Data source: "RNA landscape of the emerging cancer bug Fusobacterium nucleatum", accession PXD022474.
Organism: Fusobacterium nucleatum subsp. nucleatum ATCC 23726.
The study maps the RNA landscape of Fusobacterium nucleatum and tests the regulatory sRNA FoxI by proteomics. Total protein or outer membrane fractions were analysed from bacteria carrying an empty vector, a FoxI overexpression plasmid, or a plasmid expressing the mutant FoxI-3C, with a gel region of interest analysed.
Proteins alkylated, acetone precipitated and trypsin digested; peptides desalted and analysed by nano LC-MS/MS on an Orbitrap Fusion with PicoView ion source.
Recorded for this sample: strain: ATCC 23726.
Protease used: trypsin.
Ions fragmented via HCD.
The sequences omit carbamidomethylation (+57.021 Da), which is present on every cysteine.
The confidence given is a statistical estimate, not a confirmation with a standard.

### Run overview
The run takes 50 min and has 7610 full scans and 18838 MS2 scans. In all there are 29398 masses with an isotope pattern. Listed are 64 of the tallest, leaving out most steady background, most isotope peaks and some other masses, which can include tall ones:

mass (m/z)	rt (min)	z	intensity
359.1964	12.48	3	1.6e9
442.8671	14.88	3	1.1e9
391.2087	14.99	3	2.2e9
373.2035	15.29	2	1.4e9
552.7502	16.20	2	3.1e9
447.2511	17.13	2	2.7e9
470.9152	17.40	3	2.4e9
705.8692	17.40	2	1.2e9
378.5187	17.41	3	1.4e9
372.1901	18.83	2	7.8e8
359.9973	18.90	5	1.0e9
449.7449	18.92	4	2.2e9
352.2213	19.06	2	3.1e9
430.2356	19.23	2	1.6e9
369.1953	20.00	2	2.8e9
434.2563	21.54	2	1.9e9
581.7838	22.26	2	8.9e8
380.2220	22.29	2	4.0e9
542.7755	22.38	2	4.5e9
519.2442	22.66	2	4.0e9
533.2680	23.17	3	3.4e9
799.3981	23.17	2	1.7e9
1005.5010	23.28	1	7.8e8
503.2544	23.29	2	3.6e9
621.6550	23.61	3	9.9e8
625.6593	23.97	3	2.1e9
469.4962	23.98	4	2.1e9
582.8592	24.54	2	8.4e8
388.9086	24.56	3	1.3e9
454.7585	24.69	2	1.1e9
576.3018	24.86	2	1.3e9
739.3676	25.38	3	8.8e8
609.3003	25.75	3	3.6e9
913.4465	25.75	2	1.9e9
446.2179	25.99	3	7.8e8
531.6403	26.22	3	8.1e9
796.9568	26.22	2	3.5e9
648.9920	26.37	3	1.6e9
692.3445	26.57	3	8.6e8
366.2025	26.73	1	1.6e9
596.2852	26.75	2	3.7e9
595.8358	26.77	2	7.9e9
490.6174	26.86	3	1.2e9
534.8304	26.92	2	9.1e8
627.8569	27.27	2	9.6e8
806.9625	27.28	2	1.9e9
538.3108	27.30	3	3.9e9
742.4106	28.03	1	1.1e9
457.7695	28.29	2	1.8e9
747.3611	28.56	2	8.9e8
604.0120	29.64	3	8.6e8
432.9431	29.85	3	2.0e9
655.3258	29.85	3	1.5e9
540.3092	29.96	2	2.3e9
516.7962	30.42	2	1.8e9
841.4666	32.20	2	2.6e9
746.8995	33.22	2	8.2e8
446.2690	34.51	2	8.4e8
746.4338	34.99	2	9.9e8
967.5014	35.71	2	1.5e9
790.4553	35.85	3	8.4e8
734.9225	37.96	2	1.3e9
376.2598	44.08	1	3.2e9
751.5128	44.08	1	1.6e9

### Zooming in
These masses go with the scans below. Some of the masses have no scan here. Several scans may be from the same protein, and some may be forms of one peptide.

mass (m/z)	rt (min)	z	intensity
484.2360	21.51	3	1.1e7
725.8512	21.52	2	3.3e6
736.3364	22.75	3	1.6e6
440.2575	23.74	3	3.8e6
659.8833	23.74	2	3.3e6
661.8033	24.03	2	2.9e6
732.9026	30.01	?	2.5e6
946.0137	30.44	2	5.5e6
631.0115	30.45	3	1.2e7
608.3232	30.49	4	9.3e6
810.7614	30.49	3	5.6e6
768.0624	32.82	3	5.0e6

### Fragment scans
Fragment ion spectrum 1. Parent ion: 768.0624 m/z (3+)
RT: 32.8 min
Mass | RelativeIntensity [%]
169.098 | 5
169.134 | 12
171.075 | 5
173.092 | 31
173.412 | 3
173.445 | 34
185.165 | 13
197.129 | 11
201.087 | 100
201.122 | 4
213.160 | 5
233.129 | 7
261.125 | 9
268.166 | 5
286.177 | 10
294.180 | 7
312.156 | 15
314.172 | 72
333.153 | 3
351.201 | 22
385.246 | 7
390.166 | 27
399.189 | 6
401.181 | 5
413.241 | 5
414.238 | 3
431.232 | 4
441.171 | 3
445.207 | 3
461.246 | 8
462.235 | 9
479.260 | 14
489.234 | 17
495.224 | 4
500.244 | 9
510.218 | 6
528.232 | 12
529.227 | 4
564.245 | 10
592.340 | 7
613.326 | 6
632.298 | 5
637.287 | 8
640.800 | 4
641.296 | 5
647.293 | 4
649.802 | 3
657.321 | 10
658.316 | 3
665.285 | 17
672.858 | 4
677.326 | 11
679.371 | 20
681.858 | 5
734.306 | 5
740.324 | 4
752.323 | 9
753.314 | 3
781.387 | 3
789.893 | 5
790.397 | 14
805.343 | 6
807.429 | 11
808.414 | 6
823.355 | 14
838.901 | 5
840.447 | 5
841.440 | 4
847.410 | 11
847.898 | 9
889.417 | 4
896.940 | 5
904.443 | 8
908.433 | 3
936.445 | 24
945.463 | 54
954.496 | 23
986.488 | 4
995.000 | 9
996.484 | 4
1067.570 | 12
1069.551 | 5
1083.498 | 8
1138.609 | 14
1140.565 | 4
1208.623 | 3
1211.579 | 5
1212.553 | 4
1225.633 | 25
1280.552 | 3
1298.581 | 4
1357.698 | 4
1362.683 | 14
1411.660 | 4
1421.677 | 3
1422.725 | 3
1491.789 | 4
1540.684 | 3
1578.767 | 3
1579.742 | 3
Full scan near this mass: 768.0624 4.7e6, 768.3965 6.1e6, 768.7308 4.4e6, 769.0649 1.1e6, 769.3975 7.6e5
Peptide call: AEIVPVDSEHSALFQSLQGFK, 0.99
From: 1-deoxy-D-xylulose 5-phosphate reductoisomerase (dxr, Q8R622)
Matched peaks:
* 169.134 = int. VP-CO
* 173.092 = a2
* 185.165 = int. IV-CO
* 197.129 = int. VP
* 201.087 = b2
* 201.122 = int. SL
* 213.160 = int. IV
* 286.177 = a3
* 294.180 = y2
* 312.156 = int. PVD
* 314.172 = b3
* 333.153 = int. QGF
* 351.201 = y3
* 413.241 = b4
* 441.171 = int. SEHS
* 461.246 = y4-H2O
* 462.235 = y4-NH3
* 479.260 = y4
* 592.340 = y5
* 613.326 = y11^2
* 665.285 = int. PVDSEH
* 672.858 = y12-H2O^2
* 679.371 = y6
* 681.858 = y12^2
* 781.387 = y14-NH3^2
* 789.893 = y14^2
* 790.397 = y7-NH3
* 807.429 = y7
* 838.901 = y15-NH3^2
* 847.410 = y15^2
* 896.940 = y16^2
* 945.463 = y17^2
* 954.496 = y8
* 986.488 = y18-NH3^2
* 995.000 = y18^2
* 996.484 = b19-NH3^2
* 1067.570 = y9
* 1138.609 = y10
* 1208.623 = y11-NH3
* 1225.633 = y11
* 1578.767 = y14

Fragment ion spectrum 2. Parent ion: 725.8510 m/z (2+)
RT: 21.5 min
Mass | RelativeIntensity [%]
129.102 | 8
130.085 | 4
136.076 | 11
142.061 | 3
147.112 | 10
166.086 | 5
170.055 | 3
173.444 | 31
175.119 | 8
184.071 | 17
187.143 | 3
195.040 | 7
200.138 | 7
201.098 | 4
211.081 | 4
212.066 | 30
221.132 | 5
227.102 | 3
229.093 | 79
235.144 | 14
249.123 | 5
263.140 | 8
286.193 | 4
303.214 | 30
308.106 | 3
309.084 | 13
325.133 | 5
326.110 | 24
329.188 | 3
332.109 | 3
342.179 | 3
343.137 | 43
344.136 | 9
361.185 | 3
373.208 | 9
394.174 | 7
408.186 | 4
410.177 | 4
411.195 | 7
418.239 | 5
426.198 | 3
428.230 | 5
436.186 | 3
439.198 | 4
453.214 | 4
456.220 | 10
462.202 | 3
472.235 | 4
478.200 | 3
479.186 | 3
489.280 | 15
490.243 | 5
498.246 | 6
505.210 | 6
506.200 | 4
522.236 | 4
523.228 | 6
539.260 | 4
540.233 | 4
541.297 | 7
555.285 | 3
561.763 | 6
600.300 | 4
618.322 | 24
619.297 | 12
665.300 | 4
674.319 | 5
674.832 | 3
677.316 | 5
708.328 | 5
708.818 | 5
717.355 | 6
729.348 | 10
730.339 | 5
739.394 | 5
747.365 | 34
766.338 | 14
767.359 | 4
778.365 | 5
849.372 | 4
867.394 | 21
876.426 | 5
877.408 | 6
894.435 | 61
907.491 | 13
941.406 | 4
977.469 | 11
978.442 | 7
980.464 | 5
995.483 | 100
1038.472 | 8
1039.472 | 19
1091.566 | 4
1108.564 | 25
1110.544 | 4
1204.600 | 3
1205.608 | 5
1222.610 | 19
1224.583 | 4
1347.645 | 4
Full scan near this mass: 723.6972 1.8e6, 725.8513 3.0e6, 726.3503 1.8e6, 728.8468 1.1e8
Peptide call: NNNLTFEEADRK, 0.99
From: 1-deoxy-D-xylulose 5-phosphate reductoisomerase (dxr, Q8R622)
Matched peaks:
* 129.102 = y1-H2O
* 130.085 = y1-NH3
* 147.112 = y1
* 201.098 = a2
* 211.081 = b2-H2O
* 212.066 = b2-NH3
* 229.093 = b2
* 249.123 = int. TF
* 303.214 = y2
* 326.110 = b3-NH3
* 342.179 = int. NNL
* 343.137 = b3
* 418.239 = y3
* 439.198 = b4-NH3
* 456.220 = b4
* 489.280 = y4
* 498.246 = y8^2
* 539.260 = b5-H2O
* 618.322 = y5
* 729.348 = y6-H2O
* 730.339 = y6-NH3
* 747.365 = y6
* 876.426 = y7-H2O
* 877.408 = y7-NH3
* 894.435 = y7
* 977.469 = y8-H2O
* 995.483 = y8
* 1108.564 = y9
* 1204.600 = y10-H2O
* 1205.608 = y10-H2O+i
* 1222.610 = y10
Probable co-eluting peptide: YVM(ox)PYTDETGQK (2+, m/z 724.32): b2 263.140, b3 410.177, y6 677.316, y7 778.365, y9 1038.472

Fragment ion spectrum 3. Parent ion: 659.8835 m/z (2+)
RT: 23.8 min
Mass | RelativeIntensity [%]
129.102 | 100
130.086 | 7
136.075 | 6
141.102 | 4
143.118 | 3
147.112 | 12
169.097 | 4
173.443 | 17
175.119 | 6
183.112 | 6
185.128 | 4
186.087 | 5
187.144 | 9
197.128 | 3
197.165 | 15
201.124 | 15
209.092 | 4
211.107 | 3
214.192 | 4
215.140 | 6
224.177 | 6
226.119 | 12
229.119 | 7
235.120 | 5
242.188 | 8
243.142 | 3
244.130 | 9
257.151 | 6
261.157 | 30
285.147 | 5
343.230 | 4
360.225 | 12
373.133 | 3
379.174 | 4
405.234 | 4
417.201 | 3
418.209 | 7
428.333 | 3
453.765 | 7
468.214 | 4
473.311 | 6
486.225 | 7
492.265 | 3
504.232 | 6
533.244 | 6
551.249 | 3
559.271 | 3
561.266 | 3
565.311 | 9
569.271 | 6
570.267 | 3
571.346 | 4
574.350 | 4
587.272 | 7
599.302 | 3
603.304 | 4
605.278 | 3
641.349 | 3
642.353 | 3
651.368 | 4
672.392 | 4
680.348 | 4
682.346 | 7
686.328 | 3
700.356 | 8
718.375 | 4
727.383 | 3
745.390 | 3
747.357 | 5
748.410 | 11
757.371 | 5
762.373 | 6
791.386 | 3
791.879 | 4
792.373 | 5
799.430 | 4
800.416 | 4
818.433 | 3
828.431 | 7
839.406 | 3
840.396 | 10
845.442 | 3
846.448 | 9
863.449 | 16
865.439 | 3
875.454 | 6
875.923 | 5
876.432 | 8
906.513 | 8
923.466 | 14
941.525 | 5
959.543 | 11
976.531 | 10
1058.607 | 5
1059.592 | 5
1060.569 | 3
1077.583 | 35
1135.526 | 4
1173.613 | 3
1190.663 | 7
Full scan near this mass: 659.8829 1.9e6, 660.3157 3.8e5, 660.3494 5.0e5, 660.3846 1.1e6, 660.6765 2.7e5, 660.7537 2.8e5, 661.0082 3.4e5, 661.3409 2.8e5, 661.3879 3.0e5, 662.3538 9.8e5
Peptide call: KITIDSSTLVNK, 0.99
From: 1-deoxy-D-xylulose 5-phosphate reductoisomerase (dxr, Q8R622)
Matched peaks:
* 129.102 = y1-H2O
* 130.086 = y1-NH3
* 147.112 = y1
* 214.192 = a2
* 224.177 = b2-H2O
* 242.188 = b2
* 244.130 = y2-NH3
* 261.157 = y2
* 343.230 = b3
* 360.225 = y3
* 417.201 = int. TIDS
* 473.311 = y4
* 571.346 = b5
* 574.350 = y5
* 641.349 = b6-NH3
* 651.368 = precursor-NH3^2
* 748.410 = y7
* 828.431 = b8-H2O
* 845.442 = y8-H2O
* 846.448 = b8
* 863.449 = y8
* 941.525 = b9-H2O
* 959.543 = b9
* 976.531 = y9
* 1058.607 = b10
* 1060.569 = y10-NH3
* 1077.583 = y10
* 1190.663 = y11

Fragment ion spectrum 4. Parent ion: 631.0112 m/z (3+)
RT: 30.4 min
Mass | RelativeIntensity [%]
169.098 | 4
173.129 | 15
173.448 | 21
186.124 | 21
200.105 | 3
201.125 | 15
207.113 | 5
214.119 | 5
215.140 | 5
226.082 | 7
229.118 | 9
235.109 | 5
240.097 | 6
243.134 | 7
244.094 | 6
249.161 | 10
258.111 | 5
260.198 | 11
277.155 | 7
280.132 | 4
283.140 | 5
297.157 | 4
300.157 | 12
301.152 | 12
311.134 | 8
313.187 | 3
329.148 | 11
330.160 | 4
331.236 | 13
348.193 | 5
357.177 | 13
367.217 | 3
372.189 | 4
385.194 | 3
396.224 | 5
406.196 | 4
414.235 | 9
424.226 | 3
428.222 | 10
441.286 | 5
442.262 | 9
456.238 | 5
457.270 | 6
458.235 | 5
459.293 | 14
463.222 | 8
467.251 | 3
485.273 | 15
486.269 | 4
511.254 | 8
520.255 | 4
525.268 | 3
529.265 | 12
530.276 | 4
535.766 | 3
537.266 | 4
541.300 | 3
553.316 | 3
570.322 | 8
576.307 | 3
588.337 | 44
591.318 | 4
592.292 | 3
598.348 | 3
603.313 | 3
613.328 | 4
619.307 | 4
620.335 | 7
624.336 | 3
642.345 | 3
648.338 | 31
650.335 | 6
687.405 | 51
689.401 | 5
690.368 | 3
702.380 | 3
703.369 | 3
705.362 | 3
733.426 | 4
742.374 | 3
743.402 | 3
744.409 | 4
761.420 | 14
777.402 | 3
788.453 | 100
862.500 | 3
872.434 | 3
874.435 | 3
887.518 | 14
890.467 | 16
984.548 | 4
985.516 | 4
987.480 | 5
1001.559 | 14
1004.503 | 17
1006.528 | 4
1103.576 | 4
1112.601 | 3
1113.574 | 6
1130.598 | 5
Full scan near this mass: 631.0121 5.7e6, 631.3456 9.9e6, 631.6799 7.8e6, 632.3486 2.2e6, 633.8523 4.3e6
Peptide call: GKDLAYLENVTVEQALK, 0.99
From: 1-deoxy-D-xylulose 5-phosphate reductoisomerase (dxr, Q8R622)
Matched peaks:
* 169.098 = b2-NH3
* 173.129 = int. VT-CO
* 186.124 = b2
* 200.105 = int. QA
* 201.125 = int. VT
* 207.113 = int. AY-CO
* 214.119 = int. NV
* 215.140 = int. LE-CO
* 226.082 = int. EN-H2O
* 229.118 = int. DL
* 235.109 = int. AY
* 240.097 = int. EQ-H2O
* 243.134 = int. LE
* 244.094 = int. EN
* 249.161 = int. YL-CO
* 258.111 = int. EQ
* 260.198 = y2
* 277.155 = int. YL
* 283.140 = b3-H2O
* 300.157 = int. DLA
* 301.152 = b3
* 311.134 = int. EQA-H2O
* 313.187 = int. QAL
* 329.148 = int. EQA
* 331.236 = y3
* 348.193 = int. LAY
* 357.177 = int. LEN
* 396.224 = b4-H2O
* 406.196 = int. YLE
* 414.235 = b4
* 441.286 = y4-H2O
* 442.262 = y4-NH3
* 459.293 = y4
* 463.222 = int. DLAY
* 485.273 = b5
* 570.322 = y5-H2O
* 588.337 = y5
* 648.338 = b6
* 687.405 = y6
* 733.426 = a7
* 743.402 = b7-H2O
* 761.420 = b7
* 788.453 = y7
* 887.518 = y8
* 890.467 = b8
* 984.548 = y9-NH3
* 987.480 = b9-NH3
* 1001.559 = y9
* 1004.503 = b9
* 1103.576 = b10
* 1112.601 = y10-H2O
* 1113.574 = y10-NH3
* 1130.598 = y10

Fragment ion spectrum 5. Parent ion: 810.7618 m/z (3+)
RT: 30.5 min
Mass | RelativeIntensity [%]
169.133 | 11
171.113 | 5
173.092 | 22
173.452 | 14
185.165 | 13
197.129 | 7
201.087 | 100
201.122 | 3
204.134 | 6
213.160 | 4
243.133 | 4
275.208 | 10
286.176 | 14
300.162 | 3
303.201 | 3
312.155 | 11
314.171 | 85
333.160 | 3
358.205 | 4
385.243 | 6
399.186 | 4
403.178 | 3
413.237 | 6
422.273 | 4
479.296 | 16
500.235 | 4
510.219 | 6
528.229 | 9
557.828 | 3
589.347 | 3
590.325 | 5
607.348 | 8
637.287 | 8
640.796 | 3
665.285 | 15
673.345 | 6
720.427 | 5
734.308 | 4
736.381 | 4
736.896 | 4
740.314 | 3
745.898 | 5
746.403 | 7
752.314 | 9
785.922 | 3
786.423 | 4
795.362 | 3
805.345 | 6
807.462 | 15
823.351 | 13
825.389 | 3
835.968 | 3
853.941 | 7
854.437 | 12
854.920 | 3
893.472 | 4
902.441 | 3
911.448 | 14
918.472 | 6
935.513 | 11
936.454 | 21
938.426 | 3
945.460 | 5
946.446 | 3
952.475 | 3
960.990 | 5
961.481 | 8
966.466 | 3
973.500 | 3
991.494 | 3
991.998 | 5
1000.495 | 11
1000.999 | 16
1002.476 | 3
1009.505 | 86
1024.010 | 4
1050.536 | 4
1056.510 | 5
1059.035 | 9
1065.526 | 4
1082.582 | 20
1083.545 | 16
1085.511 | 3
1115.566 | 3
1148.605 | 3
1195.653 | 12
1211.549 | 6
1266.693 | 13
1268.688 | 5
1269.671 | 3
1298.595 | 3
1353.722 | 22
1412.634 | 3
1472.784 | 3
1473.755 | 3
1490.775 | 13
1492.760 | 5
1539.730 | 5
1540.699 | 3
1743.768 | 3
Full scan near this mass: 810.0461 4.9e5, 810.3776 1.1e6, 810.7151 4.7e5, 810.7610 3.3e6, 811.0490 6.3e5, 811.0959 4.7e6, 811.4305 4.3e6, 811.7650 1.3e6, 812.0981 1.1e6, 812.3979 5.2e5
Against scan 1, this peptide measures about 128.10 Da heavier. Shared peaks include scan 1's b2, b3 and b4. Shifted by that mass: scan 1's y2 to 422.273 (y3 here), y3 to 479.296 (y4 here), y4 to 607.348 (y5 here), y5 to 720.427 (y6 here), y6 to 807.462 (y7 here).
Peptide call: AEIVPVDSEHSALFQSLQGFKK, 0.99
From: 1-deoxy-D-xylulose 5-phosphate reductoisomerase (dxr, Q8R622)
Matched peaks:
* 173.092 = a2
* 201.087 = b2
* 201.122 = int. SL
* 275.208 = y2
* 286.176 = a3
* 314.171 = b3
* 413.237 = b4
* 422.273 = y3
* 479.296 = y4
* 589.347 = y10-H2O^2
* 590.325 = y5-NH3
* 607.348 = y5
* 665.285 = int. PVDSEH
* 720.427 = y6
* 736.896 = y13-H2O^2
* 745.898 = y13^2
* 746.403 = y13^2+i
* 807.462 = y7
* 853.941 = y15^2
* 854.437 = y15^2+i
* 902.441 = y16-H2O^2
* 911.448 = y16^2
* 935.513 = y8
* 952.475 = y17-NH3^2
* 960.990 = y17^2
* 1000.495 = y18-H2O^2
* 1000.999 = y18-NH3^2
* 1009.505 = y18^2
* 1050.536 = y19-NH3^2
* 1059.035 = y19^2
* 1082.582 = y9
* 1115.566 = y20^2
* 1195.653 = y10
* 1266.693 = y11
* 1353.722 = y12
* 1472.784 = y13-H2O
* 1473.755 = y13-NH3
* 1490.775 = y13

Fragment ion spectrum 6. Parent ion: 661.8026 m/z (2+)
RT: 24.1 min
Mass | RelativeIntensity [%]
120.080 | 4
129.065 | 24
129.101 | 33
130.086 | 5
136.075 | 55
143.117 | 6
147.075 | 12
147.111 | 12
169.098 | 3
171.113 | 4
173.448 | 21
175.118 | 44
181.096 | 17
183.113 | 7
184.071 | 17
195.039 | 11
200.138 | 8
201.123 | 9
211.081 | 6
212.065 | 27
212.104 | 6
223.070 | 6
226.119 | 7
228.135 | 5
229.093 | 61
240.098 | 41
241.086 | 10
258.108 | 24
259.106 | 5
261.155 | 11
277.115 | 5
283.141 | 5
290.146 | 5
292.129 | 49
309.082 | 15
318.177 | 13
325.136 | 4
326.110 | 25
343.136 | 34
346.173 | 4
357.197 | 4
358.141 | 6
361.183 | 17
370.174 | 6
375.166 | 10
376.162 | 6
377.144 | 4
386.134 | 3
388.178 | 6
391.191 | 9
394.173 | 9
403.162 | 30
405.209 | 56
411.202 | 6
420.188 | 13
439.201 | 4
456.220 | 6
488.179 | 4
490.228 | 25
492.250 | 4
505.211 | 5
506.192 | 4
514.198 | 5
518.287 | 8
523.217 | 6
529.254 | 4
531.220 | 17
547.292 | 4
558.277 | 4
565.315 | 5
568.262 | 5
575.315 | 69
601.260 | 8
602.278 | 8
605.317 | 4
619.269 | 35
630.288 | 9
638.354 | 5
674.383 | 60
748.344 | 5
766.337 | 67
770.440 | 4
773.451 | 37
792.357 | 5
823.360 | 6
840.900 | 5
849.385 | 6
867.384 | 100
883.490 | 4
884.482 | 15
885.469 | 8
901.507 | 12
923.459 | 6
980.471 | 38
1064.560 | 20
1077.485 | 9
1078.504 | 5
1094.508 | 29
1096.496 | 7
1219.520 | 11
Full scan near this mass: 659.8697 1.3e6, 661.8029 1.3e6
Compared with scan 2, the neutral mass is about 128.10 Da lighter. The peaks in common include that scan's b2, b3 and b4. Shifted by that mass: that scan's y2 to 175.118 (y1 here), y3 to 290.146 (y2 here), y4 to 361.183 (y3 here), y5 to 490.228 (y4 here), y6 to 619.269 (y5 here).
Peptide call: NNNLTFEEADR, 0.99
From: 1-deoxy-D-xylulose 5-phosphate reductoisomerase (dxr, Q8R622)
Matched peaks:
* 120.080 = imm(F)
* 175.118 = y1
* 211.081 = b2-H2O
* 212.065 = b2-NH3
* 229.093 = b2
* 290.146 = y2
* 326.110 = b3-NH3
* 343.136 = b3
* 361.183 = y3
* 456.220 = b4
* 490.228 = y4
* 601.260 = y5-H2O
* 619.269 = y5
* 766.337 = y6
* 867.384 = y7
* 980.471 = y8
* 1077.485 = y9-NH3
* 1094.508 = y9
Probable co-eluting peptide: EQYQVVGISGNK (2+, m/z 661.34): y1 147.111, b2 258.108, y2 261.155, y3 318.177, y4 405.209, y6 575.315, y7 674.383, y8 773.451, y9 901.507

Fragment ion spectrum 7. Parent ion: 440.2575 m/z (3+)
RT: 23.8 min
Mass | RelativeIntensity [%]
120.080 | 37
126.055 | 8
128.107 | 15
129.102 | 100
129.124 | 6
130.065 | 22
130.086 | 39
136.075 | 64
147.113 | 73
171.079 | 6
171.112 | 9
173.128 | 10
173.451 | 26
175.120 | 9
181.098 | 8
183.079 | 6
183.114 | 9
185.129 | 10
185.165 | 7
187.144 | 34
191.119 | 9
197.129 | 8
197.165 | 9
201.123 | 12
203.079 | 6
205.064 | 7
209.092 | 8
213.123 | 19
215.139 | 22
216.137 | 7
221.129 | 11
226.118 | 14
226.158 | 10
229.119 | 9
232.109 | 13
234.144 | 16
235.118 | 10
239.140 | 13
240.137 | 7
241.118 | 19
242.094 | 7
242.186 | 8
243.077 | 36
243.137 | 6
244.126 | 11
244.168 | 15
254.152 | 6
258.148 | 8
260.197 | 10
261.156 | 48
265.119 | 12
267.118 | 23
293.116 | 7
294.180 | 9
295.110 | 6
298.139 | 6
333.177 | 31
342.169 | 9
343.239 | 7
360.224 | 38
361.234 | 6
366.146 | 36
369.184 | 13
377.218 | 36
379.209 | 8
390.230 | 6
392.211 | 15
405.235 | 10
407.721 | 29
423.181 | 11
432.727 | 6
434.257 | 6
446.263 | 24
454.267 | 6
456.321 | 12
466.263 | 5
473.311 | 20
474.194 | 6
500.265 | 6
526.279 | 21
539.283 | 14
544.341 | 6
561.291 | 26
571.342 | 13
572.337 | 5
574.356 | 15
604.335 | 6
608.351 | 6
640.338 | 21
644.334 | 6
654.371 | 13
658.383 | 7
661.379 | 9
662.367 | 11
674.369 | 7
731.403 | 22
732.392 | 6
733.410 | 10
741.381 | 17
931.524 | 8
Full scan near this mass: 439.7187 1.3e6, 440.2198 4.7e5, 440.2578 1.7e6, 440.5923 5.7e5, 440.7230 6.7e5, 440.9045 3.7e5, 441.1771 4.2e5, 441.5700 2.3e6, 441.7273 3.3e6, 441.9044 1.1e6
Same neutral mass as scan 3, in a different charge state and at about the same time. The peaks in common include scan 3's b2, b3, b5, y1, y2, y3, y4 and y5.
Peptide call: KITIDSSTLVNK, 0.99
From: 1-deoxy-D-xylulose 5-phosphate reductoisomerase (dxr, Q8R622)
Matched peaks:
* 129.102 = y1-H2O
* 130.086 = y1-NH3
* 147.113 = y1
* 242.186 = b2
* 244.126 = y2-NH3
* 261.156 = y2
* 343.239 = b3
* 360.224 = y3
* 434.257 = precursor-H2O^3
* 456.321 = b4
* 473.311 = y4
* 539.283 = y10^2
* 571.342 = b5
* 574.356 = y5
* 658.383 = b6
* 661.379 = y6
* 731.403 = y7-NH3
Probable co-eluting peptide: M(ox)GLDIGEK (2+, m/z 439.72): b2 205.064, y3 333.177, y4 446.263, y5 561.291, y6 674.369

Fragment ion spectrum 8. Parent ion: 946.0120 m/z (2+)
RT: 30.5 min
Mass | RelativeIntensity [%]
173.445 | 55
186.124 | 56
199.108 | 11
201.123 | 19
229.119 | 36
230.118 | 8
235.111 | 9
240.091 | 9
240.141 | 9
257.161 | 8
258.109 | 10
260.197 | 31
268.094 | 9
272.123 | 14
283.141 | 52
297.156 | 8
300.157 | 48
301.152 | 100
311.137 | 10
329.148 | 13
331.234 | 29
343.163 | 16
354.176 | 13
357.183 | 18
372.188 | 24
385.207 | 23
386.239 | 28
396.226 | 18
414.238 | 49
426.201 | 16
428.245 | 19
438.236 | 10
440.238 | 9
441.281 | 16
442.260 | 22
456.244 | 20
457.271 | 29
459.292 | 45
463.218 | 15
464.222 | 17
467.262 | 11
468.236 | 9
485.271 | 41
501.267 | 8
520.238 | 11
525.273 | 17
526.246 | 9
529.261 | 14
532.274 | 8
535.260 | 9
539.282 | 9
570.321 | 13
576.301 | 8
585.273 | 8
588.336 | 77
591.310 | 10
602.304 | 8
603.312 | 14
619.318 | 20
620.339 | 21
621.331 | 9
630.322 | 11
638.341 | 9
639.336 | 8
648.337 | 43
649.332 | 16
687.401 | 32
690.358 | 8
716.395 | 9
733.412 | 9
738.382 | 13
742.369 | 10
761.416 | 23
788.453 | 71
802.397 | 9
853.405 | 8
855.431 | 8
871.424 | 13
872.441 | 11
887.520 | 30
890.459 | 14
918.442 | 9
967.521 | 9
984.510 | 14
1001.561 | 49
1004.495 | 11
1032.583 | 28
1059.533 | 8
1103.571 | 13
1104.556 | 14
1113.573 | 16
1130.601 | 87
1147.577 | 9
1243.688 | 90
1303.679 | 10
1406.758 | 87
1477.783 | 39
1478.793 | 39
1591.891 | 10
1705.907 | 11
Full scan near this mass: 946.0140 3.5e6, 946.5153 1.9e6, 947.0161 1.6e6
The same neutral mass as scan 4, in a different charge state and at about the same time. Shared peaks include scan 4's y3, y4, y5, y6, y7, y8, y9 and y10.
Peptide call: GKDLAYLENVTVEQALK, 0.99
From: 1-deoxy-D-xylulose 5-phosphate reductoisomerase (dxr, Q8R622)
Matched peaks:
* 186.124 = b2
* 201.123 = int. VT
* 229.119 = int. DL
* 258.109 = int. EQ
* 260.197 = y2
* 283.141 = b3-H2O
* 300.157 = int. DLA
* 301.152 = b3
* 311.137 = int. EQA-H2O
* 329.148 = int. EQA
* 331.234 = y3
* 343.163 = int. ENV
* 386.239 = a4
* 396.226 = b4-H2O
* 414.238 = b4
* 441.281 = y4-H2O
* 442.260 = y4-NH3
* 456.244 = int. LENV
* 459.292 = y4
* 463.218 = int. DLAY
* 467.262 = b5-H2O
* 468.236 = b5-NH3
* 485.271 = b5
* 520.238 = int. YLEN
* 570.321 = y5-H2O
* 588.336 = y5
* 620.339 = a6
* 630.322 = b6-H2O
* 648.337 = b6
* 687.401 = y6
* 761.416 = b7
* 788.453 = y7
* 872.441 = b8-H2O
* 887.520 = y8
* 890.459 = b8
* 1001.561 = y9
* 1004.495 = b9
* 1103.571 = b10
* 1113.573 = y10-NH3
* 1130.601 = y10
* 1243.688 = y11
* 1303.679 = b12
* 1406.758 = y12
* 1477.783 = y13
* 1478.793 = y13+i
* 1705.907 = y15

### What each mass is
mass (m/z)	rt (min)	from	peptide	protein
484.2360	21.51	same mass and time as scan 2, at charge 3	NNNLTFEEADRK	dxr
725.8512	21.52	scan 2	NNNLTFEEADRK	dxr
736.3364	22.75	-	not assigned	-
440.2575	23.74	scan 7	KITIDSSTLVNK	dxr
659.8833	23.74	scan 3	KITIDSSTLVNK	dxr
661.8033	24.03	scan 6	NNNLTFEEADR	dxr
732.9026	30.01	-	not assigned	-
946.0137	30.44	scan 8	GKDLAYLENVTVEQALK	dxr
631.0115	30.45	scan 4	GKDLAYLENVTVEQALK	dxr
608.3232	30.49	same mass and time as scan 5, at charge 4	AEIVPVDSEHSALFQSLQGFKK	dxr
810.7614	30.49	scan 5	AEIVPVDSEHSALFQSLQGFKK	dxr
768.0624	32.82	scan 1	AEIVPVDSEHSALFQSLQGFK	dxr

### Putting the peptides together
- Scans 1, 2, 3, 4, 5, 6, 7 and 8: 6 peptides of 1-deoxy-D-xylulose 5-phosphate reductoisomerase (dxr, Q8R622). These scans cover residues 142-163, 180-196, 205-216 and 291-302 of its 387 residues.